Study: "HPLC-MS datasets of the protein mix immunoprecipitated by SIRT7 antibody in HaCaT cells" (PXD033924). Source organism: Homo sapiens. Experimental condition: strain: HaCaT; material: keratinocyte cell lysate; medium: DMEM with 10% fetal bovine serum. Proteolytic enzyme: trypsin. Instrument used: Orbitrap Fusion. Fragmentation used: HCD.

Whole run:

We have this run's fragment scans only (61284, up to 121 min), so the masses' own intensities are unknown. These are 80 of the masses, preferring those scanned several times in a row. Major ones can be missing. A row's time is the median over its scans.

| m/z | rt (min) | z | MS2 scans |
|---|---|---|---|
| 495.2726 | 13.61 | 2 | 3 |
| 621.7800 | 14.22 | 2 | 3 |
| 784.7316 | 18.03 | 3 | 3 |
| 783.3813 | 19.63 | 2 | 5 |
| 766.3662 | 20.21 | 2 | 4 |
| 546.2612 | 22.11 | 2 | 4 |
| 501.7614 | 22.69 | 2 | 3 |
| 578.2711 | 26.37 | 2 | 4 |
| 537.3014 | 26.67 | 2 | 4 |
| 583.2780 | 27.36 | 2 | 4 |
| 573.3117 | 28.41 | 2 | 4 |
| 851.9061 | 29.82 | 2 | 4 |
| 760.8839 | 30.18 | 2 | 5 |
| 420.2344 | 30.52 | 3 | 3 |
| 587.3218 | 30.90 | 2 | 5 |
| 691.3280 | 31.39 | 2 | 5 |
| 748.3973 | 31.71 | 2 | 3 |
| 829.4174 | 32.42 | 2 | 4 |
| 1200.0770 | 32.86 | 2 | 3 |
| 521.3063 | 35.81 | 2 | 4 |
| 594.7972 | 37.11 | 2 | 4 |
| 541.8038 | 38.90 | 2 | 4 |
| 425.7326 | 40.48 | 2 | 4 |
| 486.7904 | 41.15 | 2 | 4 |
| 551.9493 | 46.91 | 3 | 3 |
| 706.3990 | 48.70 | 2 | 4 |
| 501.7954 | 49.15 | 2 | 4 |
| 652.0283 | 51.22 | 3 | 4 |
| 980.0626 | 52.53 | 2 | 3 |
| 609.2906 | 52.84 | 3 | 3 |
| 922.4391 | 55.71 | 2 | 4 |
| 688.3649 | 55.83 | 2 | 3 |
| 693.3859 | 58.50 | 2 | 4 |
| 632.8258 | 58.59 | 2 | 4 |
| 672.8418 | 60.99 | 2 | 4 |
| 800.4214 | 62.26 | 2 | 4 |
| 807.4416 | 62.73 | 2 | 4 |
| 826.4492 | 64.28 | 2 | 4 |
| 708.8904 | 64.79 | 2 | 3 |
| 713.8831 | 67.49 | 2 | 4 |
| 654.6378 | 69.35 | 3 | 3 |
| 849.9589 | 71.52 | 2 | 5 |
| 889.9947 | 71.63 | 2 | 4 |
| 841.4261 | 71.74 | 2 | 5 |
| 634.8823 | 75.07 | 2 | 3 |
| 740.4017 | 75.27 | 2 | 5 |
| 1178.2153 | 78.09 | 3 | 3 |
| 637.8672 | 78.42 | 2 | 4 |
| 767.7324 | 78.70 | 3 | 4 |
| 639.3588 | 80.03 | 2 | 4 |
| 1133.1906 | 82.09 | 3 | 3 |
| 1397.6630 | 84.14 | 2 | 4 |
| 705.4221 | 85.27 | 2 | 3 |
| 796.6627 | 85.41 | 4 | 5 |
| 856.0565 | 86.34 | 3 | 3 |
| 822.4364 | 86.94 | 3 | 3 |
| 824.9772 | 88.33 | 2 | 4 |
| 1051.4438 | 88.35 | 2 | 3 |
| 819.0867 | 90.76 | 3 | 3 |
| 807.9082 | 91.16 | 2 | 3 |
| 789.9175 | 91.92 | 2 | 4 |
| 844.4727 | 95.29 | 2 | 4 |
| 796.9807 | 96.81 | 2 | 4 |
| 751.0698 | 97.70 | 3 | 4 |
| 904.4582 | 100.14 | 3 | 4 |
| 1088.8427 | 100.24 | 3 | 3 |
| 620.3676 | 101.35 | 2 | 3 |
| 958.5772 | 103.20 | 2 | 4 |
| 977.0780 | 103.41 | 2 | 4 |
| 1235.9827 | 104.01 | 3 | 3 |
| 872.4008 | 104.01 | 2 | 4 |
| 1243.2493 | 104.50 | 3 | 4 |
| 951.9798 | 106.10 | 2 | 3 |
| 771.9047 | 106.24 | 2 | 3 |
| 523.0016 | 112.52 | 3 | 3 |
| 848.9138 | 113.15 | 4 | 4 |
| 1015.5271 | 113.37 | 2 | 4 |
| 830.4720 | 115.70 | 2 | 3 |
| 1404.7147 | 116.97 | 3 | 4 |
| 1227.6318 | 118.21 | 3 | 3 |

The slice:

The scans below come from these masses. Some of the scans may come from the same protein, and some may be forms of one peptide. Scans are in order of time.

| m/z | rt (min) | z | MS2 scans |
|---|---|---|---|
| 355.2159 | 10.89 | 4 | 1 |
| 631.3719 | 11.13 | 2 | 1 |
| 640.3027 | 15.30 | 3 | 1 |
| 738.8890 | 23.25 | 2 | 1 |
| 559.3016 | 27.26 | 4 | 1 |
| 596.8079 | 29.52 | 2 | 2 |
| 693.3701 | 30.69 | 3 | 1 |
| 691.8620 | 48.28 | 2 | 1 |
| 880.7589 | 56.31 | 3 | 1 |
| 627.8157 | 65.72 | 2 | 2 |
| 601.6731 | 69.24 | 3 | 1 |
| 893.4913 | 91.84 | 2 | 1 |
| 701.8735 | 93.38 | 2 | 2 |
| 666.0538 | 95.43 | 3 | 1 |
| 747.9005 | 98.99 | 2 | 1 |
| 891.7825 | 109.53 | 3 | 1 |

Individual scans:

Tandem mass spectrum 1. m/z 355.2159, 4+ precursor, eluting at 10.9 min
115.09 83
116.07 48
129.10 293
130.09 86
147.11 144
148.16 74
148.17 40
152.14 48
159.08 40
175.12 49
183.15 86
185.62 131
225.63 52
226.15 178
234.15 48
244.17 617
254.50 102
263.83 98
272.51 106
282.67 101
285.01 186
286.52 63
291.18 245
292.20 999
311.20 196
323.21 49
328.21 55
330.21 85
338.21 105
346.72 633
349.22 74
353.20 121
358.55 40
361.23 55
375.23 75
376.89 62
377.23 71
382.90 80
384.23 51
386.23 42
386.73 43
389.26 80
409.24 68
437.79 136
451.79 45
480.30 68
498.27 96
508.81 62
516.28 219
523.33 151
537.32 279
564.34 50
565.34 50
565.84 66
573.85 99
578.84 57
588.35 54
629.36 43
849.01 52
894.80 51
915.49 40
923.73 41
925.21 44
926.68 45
Marked peaks: 147.11 y(1), 244.17 y(2), 516.28 y(6), 629.36 y(7), 185.62 b(3)++, 234.15 b(4)++, 564.34 b(5), 282.67 b(5)++, 346.72 b(6)++, 263.83 b(7)+++, 451.79 b(8)++, 480.30 b(9)++, 508.81 b(10)++, 537.32 b(11)++, 358.55 b(11)+++, 129.10 y(1)-H2O, 130.09 y(1)-NH3, 226.15 y(2)-H2O, 384.23 y(4)-H2O, 498.27 y(6)-H2O, 353.20 b(3)-NH3, 225.63 b(4)-NH3++, 338.21 b(6)-NH3++, 386.73 b(7)-NH3++, 578.84 b(12)-H2O++, 159.08 internal GT, 323.21 internal PPK
Proposed peptides:
* RGRPPKPLGGGTPK (99%)
From: Sister chromatid cohesion protein PDS5 homolog B (PDS5B, Q9NTI5)

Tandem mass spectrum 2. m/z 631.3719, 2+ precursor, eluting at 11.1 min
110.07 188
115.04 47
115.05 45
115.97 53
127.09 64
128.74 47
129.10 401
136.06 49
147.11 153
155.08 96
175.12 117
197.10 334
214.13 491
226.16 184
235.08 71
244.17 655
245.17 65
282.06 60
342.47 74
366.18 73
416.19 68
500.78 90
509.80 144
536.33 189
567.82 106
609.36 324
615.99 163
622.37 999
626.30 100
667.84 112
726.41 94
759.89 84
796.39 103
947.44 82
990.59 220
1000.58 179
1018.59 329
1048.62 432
Marked peaks: 147.11 y(1), 244.17 y(2), 726.41 y(8), 1048.62 y(11), 214.13 b(2), 536.33 b(5), 1018.59 b(11), 509.80 b(11)++, 129.10 y(1)-H2O, 226.16 y(2)-H2O, 197.10 b(2)-NH3, 1000.58 b(11)-H2O, 500.78 b(11)-H2O++, 990.59 a(11), 622.37 parent-H2O++, 115.05 internal GG
Proposed peptides:
* GRPPKPLGGGTPK (90%)
From: Sister chromatid cohesion protein PDS5 homolog B (PDS5B, Q9NTI5)

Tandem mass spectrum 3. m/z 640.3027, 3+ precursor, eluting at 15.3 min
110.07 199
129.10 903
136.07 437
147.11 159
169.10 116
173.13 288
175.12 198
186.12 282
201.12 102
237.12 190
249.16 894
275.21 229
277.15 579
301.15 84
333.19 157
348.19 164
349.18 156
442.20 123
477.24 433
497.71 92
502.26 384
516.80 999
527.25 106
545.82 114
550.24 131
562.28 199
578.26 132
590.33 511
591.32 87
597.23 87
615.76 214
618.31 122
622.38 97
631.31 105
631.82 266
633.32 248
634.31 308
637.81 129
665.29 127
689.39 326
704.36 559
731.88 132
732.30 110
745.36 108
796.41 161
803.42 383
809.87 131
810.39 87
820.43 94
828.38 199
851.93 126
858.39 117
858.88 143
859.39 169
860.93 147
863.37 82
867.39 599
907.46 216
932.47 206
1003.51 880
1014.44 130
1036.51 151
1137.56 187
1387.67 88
Marked peaks: 175.12 y(1), 349.18 y(3), 477.24 y(4), 590.33 y(5), 689.39 y(6), 820.43 y(7), 907.46 y(8), 1036.51 y(9), 1137.56 y(10), 637.81 y(11)++, 745.36 y(13)++, 809.87 y(14)++, 867.39 y(15)++, 186.12 b(2), 301.15 b(3), 442.20 b(8)++, 550.24 b(10)++, 615.76 b(11)++, 665.29 b(12)++, 858.39 y(15)-H2O++, 858.88 y(15)-NH3++, 169.10 b(2)-NH3, 497.71 b(9)-H2O++, 634.31 parent-H2O+++, 110.07 imm(H), 859.39 y(15)-NH3++ iso1
Proposed peptides:
* GKDESQHTESMVLQSSR (99%)
From: mRNA export factor GLE1 (GLE1, Q53GS7)
Likely co-fragmented peptide: YLAEVAAGDDKK [z=2] - 147.11 y(1), 275.21 y(2), 277.15 b(2), 348.19 b(3), 562.28 y(5), 633.32 y(6), 704.36 y(7), 803.42 y(8), 932.47 y(9), 1003.51 y(10)

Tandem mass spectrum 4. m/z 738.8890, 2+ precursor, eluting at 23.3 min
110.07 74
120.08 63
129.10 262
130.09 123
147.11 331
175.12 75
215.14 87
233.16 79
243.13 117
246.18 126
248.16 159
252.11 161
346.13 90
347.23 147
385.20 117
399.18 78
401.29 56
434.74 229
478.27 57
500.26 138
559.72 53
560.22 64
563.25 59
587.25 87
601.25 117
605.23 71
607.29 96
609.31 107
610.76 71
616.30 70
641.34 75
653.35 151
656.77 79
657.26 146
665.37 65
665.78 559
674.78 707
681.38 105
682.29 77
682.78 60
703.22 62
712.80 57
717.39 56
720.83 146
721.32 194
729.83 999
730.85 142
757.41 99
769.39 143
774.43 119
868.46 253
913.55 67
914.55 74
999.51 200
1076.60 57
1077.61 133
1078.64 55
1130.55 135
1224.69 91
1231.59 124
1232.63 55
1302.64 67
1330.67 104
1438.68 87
Marked peaks: 147.11 y(1), 246.18 y(2), 347.23 y(3), 478.27 y(4), 609.31 y(5), 641.34 b(5), 769.39 b(6), 385.20 b(6)++, 868.46 b(7), 434.74 b(7)++, 999.51 b(8), 500.26 b(8)++, 1130.55 b(9), 1231.59 b(10), 616.30 b(10)++, 1330.67 b(11), 129.10 y(1)-H2O, 130.09 y(1)-NH3, 607.29 b(10)-H2O++
Proposed peptides:
* QRVQEQVMMTVK (98%)
From: Plakophilin-1 (PKP1, Q13835)

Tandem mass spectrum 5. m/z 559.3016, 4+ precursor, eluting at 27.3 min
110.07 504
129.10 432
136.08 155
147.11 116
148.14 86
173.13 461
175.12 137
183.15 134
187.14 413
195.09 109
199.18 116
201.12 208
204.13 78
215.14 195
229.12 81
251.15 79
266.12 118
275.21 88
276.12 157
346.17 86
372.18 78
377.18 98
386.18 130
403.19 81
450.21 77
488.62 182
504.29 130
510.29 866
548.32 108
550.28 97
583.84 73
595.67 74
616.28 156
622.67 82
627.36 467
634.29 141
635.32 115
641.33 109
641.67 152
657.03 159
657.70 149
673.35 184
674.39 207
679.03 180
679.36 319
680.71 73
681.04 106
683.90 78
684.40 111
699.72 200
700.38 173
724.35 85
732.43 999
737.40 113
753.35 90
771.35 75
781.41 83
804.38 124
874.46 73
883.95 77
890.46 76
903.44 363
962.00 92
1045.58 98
Marked peaks: 175.12 y(1), 548.32 y(11)++, 583.84 y(12)++, 627.36 y(13)++, 683.90 y(14)++, 732.43 y(15)++, 488.62 y(15)+++, 595.67 y(18)+++, 657.03 y(20)+++, 680.71 y(21)+++, 699.72 y(22)+++, 195.09 b(2), 266.12 b(3), 450.21 b(5), 634.29 b(7), 771.35 b(8), 386.18 b(8)++, 550.28 b(18)+++, 635.32 b(21)+++, 616.28 b(7)-H2O, 753.35 b(8)-H2O, 377.18 b(8)-H2O++, 110.07 imm(H), 681.04 y(21)+++ iso1, 684.40 y(14)++ iso1
Proposed peptides:
* HGAPSPSHPISAPQAAAAAALRR (99%)
From: Nuclear pore complex protein Nup214 (NUP214, P35658)

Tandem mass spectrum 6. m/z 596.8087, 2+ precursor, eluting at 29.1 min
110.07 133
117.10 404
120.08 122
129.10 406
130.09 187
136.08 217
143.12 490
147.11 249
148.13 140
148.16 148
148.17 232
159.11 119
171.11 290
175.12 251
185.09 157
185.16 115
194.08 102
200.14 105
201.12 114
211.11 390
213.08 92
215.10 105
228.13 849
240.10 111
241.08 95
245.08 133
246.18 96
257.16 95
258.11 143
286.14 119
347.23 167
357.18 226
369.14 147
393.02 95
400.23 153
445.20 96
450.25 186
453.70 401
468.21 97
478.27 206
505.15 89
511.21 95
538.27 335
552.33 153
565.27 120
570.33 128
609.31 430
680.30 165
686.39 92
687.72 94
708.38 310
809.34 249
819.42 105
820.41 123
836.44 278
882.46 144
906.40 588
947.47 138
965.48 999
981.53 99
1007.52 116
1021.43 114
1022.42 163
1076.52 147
Against scan 4, this peptide measures about 284.16 Da lighter. Shared peaks include that scan's y(1), y(2), y(3), y(4) and y(5). Shifted by that mass: that scan's b(5) to 357.18 (b(3) here).
Marked peaks: 147.11 y(1), 246.18 y(2), 347.23 y(3), 478.27 y(4), 609.31 y(5), 708.38 y(6), 836.44 y(7), 965.48 y(8), 228.13 b(2), 357.18 b(3), 129.10 y(1)-H2O, 130.09 y(1)-NH3, 819.42 y(7)-NH3, 947.47 y(8)-H2O, 1076.52 y(9)-NH3, 538.27 y(9)-H2O++, 211.11 b(2)-NH3, 468.21 b(4)-NH3, 200.14 a(2), 201.12 internal TV, 240.10 internal QE-H2O, 258.11 internal QE
Proposed peptides:
* VQEQVMMTVK (99%)
From: Plakophilin-1 (PKP1, Q13835)

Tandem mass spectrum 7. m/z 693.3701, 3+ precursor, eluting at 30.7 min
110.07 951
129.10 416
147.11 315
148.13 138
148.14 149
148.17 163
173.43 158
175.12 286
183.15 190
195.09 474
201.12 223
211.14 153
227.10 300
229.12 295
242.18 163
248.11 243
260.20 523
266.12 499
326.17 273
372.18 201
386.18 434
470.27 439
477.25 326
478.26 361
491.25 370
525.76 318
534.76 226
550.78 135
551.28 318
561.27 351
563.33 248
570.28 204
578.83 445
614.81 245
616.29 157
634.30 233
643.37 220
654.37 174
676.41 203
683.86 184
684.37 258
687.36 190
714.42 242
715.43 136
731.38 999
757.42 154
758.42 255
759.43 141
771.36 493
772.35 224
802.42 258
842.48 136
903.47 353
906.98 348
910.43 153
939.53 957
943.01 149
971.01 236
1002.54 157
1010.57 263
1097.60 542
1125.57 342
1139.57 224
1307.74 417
Against scan 5, the neutral mass is about 156.09 Da lighter. Recurring here: that scan's b(2), b(3), b(7), b(8), b(8)++ and y(1). Shifted by that mass, divided by the ion's charge: scan 5's y(11)++ to 470.27 (y(10)++ here), y(15)++ to 654.37 (y(14)++ here).
Marked peaks: 175.12 y(1), 714.42 y(8), 842.48 y(9), 939.53 y(10), 470.27 y(10)++, 1010.57 y(11), 1097.60 y(12), 1307.74 y(14), 654.37 y(14)++, 906.98 y(19)++, 971.01 y(21)++, 195.09 b(2), 266.12 b(3), 634.30 b(7), 771.36 b(8), 386.18 b(8)++, 491.25 b(10)++, 534.76 b(11)++, 1139.57 b(12), 570.28 b(12)++, 757.42 y(16)-H2O++, 248.11 b(3)-H2O, 616.29 b(7)-H2O, 525.76 b(11)-H2O++, 561.27 b(12)-H2O++, 687.36 parent-H2O+++, 183.15 internal PI-CO, 201.12 internal IS, 211.14 internal PI, 110.07 imm(H)
Proposed peptides:
* HGAPSPSHPISAPQAAAAAALR (99%)
From: Nuclear pore complex protein Nup214 (NUP214, P35658)

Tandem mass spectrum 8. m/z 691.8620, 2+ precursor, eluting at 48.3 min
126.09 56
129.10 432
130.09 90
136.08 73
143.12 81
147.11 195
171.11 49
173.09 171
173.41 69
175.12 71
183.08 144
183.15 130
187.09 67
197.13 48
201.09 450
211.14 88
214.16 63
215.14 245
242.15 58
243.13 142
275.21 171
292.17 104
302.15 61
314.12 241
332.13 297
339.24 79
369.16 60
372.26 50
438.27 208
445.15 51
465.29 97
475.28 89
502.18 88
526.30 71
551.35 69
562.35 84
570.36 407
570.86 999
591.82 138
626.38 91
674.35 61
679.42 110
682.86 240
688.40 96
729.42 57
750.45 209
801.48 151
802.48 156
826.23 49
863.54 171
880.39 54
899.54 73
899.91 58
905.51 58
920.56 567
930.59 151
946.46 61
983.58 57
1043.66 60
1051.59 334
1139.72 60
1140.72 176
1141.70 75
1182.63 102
Marked peaks: 147.11 y(1), 275.21 y(2), 438.27 y(3), 551.35 y(4), 679.42 y(5), 750.45 y(6), 863.54 y(7), 920.56 y(8), 1051.59 y(9), 526.30 y(9)++, 1182.63 y(10), 591.82 y(10)++, 201.09 b(2), 332.13 b(3), 129.10 y(1)-H2O, 130.09 y(1)-NH3, 183.08 b(2)-H2O, 314.12 b(3)-H2O, 445.15 b(4)-H2O, 502.18 b(5)-H2O, 173.09 a(2), 682.86 parent-H2O++, 143.12 internal GL-CO, 171.11 internal GL, 214.16 internal QI-CO, 242.15 internal QI, 292.17 internal YK, 302.15 internal MGL, 136.08 imm(Y)
Proposed peptides:
* EAMMGLAQIYKK (70%)
* EAMMGLAQLYKK (30%)
The I/L forms fit the peaks equally well.
From: Sister chromatid cohesion protein PDS5 homolog B (PDS5B, Q9NTI5) (or a close relative)

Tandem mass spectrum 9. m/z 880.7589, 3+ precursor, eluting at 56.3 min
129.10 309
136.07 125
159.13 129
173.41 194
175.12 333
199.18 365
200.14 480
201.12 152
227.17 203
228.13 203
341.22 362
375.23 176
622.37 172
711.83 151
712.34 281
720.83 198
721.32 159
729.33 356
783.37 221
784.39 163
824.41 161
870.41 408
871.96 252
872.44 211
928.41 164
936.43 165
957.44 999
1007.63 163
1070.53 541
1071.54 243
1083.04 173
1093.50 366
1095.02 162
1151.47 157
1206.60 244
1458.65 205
Marked peaks: 175.12 y(1), 375.23 y(3), 712.34 y(5), 783.37 y(6), 870.41 y(7), 957.44 y(8), 1070.53 y(9), 227.17 b(2), 824.41 b(8), 729.33 b(14)++, 199.18 a(2), 201.12 internal LS, 136.07 imm(Y)
Proposed peptides:
* LLTSHTGNTSNSEDILSSAC[+71.0371]YTVR (90%)
From: Plakophilin-1 (PKP1, Q13835)

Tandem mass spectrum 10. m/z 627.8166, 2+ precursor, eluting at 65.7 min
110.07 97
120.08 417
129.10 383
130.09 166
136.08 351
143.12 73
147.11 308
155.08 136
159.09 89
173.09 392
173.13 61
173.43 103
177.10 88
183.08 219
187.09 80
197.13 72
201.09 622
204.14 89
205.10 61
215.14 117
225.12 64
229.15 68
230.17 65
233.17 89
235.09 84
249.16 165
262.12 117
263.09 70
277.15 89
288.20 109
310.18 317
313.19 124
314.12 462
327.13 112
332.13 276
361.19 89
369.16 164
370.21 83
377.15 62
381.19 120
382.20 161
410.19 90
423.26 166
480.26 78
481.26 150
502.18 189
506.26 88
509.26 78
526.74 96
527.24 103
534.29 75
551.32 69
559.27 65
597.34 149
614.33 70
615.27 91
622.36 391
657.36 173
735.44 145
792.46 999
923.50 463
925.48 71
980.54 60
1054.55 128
Marked peaks: 147.11 y(1), 310.18 y(2), 423.26 y(3), 551.32 y(4), 622.36 y(5), 735.44 y(6), 792.46 y(7), 923.50 y(8), 1054.55 y(9), 201.09 b(2), 332.13 b(3), 129.10 y(1)-H2O, 130.09 y(1)-NH3, 534.29 y(4)-NH3, 183.08 b(2)-H2O, 314.12 b(3)-H2O, 502.18 b(5)-H2O, 615.27 b(6)-H2O, 173.09 a(2), 235.09 internal MM-CO, 249.16 internal IY-CO, 263.09 internal MM, 277.15 internal IY, 313.19 internal LAQ, 370.21 internal GLAQ, 136.08 imm(Y)
Proposed peptides:
* EAMMGLAQIYK (70%)
* EAMMGLAQLYK (30%)
The I/L forms fit the peaks equally well.
From: Sister chromatid cohesion protein PDS5 homolog B (PDS5B, Q9NTI5) (or a close relative)

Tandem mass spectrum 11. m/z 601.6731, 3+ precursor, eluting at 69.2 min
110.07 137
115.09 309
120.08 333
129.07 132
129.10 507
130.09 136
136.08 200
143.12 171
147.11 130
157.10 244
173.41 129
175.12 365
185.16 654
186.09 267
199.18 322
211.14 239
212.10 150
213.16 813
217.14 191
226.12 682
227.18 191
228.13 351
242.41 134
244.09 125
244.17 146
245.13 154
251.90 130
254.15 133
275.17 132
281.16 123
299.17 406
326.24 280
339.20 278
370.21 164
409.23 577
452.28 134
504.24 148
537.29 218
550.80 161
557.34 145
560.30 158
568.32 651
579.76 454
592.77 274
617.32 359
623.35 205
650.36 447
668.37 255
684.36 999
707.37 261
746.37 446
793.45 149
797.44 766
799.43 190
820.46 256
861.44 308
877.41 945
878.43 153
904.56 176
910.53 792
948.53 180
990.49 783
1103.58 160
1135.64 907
Marked peaks: 175.12 y(1), 409.23 y(3), 537.29 y(4), 684.36 y(5), 797.44 y(6), 910.53 y(7), 1135.64 y(9), 568.32 y(9)++, 186.09 b(2), 299.17 b(3), 668.37 b(7), 281.16 b(3)-H2O, 650.36 b(7)-H2O, 339.20 internal PQL, 110.07 imm(H), 120.08 imm(F)
Proposed peptides:
* QGILGAQPQLIFQPHR (99%)
From: Cell cycle and apoptosis regulator protein 2 (CCAR2, Q8N163)
Likely co-fragmented peptide: VLLMELEEAR [z=2] - 213.16 b(2), 326.24 b(3), 504.24 y(4), 617.32 y(5), 746.37 y(6), 877.41 y(7), 990.49 y(8), 1103.58 y(9)

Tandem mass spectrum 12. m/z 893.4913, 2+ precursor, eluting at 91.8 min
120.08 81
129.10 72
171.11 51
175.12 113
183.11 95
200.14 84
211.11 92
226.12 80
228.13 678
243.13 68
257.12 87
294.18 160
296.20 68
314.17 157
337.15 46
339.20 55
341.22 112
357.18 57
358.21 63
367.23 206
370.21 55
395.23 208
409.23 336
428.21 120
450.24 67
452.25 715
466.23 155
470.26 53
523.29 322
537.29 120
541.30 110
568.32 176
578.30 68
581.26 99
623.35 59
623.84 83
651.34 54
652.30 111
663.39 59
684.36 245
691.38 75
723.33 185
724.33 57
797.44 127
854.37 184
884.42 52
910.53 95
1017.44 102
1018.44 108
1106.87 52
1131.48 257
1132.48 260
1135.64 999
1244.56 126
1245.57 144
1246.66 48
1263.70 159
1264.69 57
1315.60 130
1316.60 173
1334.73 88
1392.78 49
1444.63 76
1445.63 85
Compared with scan 11, the neutral mass is about 17.03 Da lighter. Shared peaks include scan 11's y(1), y(3), y(4), y(5), y(6), y(7), y(9) and y(9)++. Shifted by that mass: scan 11's b(7) to 651.34.
Marked peaks: 175.12 y(1), 409.23 y(3), 537.29 y(4), 684.36 y(5), 797.44 y(6), 910.53 y(7), 1135.64 y(9), 568.32 y(9)++, 1263.70 y(10), 1334.73 y(11), 395.23 b(4), 452.25 b(5), 523.29 b(6), 651.34 b(7), 1246.66 y(10)-NH3, 623.84 y(10)-NH3++, 367.23 a(4), 623.35 a(7), 171.11 internal GI, 226.12 internal QP, 257.12 internal GAQ, 339.20 internal PQL, 370.21 internal LGAQ, 120.08 imm(F)
Proposed peptides:
* [-17.0265]-QGILGAQPQLIFQPHR (99%)
From: Cell cycle and apoptosis regulator protein 2 (CCAR2, Q8N163)
Likely co-fragmented peptide: LNLEAINYMAADGDFK [z=2] - 228.13 b(2), 294.18 y(2), 341.22 b(3), 466.23 y(4), 470.26 b(4), 541.30 b(5), 652.30 y(6), 723.33 y(7), 854.37 y(8), 1131.48 y(10), 1244.56 y(11), 1315.60 y(12), 1444.63 y(13)

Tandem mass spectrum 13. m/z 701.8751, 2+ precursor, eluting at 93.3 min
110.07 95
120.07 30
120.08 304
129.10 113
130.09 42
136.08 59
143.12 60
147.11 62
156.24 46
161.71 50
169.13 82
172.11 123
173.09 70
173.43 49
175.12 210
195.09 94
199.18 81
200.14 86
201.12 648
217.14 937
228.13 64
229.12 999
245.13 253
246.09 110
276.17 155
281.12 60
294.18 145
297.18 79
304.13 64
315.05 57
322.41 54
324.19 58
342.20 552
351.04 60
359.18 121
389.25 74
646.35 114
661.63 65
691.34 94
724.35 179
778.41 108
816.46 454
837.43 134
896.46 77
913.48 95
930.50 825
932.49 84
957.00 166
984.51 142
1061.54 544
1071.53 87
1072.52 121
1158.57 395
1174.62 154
Marked peaks: 175.12 y(1), 276.17 y(2), 389.25 y(3), 646.35 y(5), 816.46 y(7), 930.50 y(8), 1061.54 y(9), 1174.62 y(10), 229.12 b(2), 342.20 b(3), 913.48 y(8)-NH3, 324.19 b(3)-H2O, 201.12 a(2), 200.14 internal NL-CO, 217.14 internal LM-CO, 228.13 internal NL, 245.13 internal LM, 246.09 internal MN, 359.18 internal LMN
Proposed peptides:
* DLLMNLGQEITR (99%)
From: mRNA export factor GLE1 (GLE1, Q53GS7)

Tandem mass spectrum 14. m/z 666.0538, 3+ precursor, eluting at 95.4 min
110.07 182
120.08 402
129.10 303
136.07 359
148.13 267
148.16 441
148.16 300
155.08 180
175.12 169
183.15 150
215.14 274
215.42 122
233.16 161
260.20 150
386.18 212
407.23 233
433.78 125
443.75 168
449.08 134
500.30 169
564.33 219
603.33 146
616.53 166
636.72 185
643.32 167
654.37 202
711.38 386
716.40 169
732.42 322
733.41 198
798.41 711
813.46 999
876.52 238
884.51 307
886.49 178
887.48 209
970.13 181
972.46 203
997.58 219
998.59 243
Marked peaks: 175.12 y(1), 603.33 y(4), 716.40 y(5), 813.46 y(6), 407.23 y(6)++, 884.51 y(7), 997.58 y(8), 564.33 b(6), 732.42 b(8), 886.49 b(10), 443.75 b(10)++, 500.30 b(11)++, 998.59 y(8) iso1
Proposed peptides:
* GRPGPVPAPGLLAPLLWER (99%)
From: D site-binding protein (DBP, Q10586)

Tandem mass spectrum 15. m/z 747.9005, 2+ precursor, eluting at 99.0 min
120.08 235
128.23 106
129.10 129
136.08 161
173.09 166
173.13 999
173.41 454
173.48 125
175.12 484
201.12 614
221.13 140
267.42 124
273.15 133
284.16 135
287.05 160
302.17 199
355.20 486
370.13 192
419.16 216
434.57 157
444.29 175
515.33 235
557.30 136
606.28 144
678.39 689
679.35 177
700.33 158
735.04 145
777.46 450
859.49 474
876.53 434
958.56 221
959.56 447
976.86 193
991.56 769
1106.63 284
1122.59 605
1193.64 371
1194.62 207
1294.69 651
Marked peaks: 175.12 y(1), 444.29 y(3), 515.33 y(4), 678.39 y(5), 777.46 y(6), 876.53 y(7), 991.56 y(8), 1122.59 y(9), 1193.64 y(10), 1294.69 y(11), 201.12 b(2), 302.17 b(3), 859.49 y(7)-NH3, 284.16 b(3)-H2O, 355.20 b(4)-H2O, 700.33 b(7)-H2O, 173.13 a(2), 173.09 internal TA, 419.16 internal TAMD, 136.08 imm(Y)
Proposed peptides:
* TVTAMDVVYALK[+27.9949]R (90%)
From: Histone H4 (H4C1, P62805)

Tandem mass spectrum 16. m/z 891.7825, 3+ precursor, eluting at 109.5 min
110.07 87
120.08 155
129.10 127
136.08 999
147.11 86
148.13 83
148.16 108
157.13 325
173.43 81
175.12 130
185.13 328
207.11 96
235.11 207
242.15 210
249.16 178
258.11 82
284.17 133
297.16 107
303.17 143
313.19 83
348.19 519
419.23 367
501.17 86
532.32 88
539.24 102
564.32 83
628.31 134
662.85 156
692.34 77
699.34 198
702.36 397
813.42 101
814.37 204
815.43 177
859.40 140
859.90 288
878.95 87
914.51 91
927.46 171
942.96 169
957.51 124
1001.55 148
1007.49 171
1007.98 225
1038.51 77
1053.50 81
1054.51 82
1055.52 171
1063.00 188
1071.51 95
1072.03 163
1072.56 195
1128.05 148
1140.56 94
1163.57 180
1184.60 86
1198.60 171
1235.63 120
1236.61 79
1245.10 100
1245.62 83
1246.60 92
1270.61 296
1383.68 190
Marked peaks: 147.11 y(1), 284.17 y(2), 628.31 y(5), 699.34 y(6), 814.37 y(7), 927.46 y(8), 1055.52 y(9), 1270.61 y(11), 1383.68 y(12), 692.34 y(12)++, 942.96 y(16)++, 1007.49 y(17)++, 1071.51 y(18)++, 1128.05 y(19)++, 1163.57 y(20)++, 1245.10 y(21)++, 185.13 b(2), 348.19 b(3), 419.23 b(4), 532.32 b(5), 129.10 y(1)-H2O, 1063.00 y(18)-NH3++, 157.13 a(2), 207.11 internal YA-CO, 235.11 internal YA, 242.15 internal LQ, 258.11 internal QE, 313.19 internal ALQ, 110.07 imm(H), 136.08 imm(Y)
Proposed peptides:
* ALYALQEEMLQLSQQLDASEQHK (99%)
From: mRNA export factor GLE1 (GLE1, Q53GS7)

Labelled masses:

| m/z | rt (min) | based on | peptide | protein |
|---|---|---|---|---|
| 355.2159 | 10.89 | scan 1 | RGRPPKPLGGGTPK | PDS5B |
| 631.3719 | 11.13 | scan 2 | GRPPKPLGGGTPK | PDS5B |
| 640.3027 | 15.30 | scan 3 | GKDESQHTESMVLQSSR | GLE1 |
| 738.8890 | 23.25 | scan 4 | QRVQEQVMMTVK | PKP1 |
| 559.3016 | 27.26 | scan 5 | HGAPSPSHPISAPQAAAAAALRR | NUP214 |
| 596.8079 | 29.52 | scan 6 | VQEQVMMTVK | PKP1 |
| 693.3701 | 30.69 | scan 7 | HGAPSPSHPISAPQAAAAAALR | NUP214 |
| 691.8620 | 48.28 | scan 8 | EAMMGLAQIYKK (I or L uncertain) | PDS5B (or a close relative) |
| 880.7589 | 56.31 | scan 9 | LLTSHTGNTSNSEDILSSAC[+71.0371]YTVR | PKP1 |
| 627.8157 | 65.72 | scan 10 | EAMMGLAQIYK (I or L uncertain) | PDS5B (or a close relative) |
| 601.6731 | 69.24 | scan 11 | QGILGAQPQLIFQPHR | CCAR2 |
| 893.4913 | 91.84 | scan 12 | [-17.0265]-QGILGAQPQLIFQPHR | CCAR2 |
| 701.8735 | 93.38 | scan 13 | DLLMNLGQEITR | GLE1 |
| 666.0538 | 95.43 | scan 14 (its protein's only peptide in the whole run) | GRPGPVPAPGLLAPLLWER | DBP (rests on one peptide) |
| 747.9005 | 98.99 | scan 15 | TVTAMDVVYALK[+27.9949]R | H4C1 |
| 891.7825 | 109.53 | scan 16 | ALYALQEEMLQLSQQLDASEQHK | GLE1 |

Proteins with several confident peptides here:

- Scans 1, 2, 8 and 10: 4 peptides of Sister chromatid cohesion protein PDS5 homolog B (PDS5B, Q9NTI5). These scans cover residues 407-418 and 1290-1303 of its 1447 residues. 2 of the peptides could also come from a close relative.
- Scans 3, 13 and 16: 3 peptides of mRNA export factor GLE1 (GLE1, Q53GS7). These scans cover residues 108-124, 247-269 and 320-331 of its 698 residues.
- Scans 4, 6 and 9: 3 peptides of Plakophilin-1 (PKP1, Q13835). These scans cover residues 39-50 and 643-666 of its 747 residues.
- Scans 5 and 7: 2 peptides of Nuclear pore complex protein Nup214 (NUP214, P35658). These scans cover residues 1077-1099 of its 2090 residues.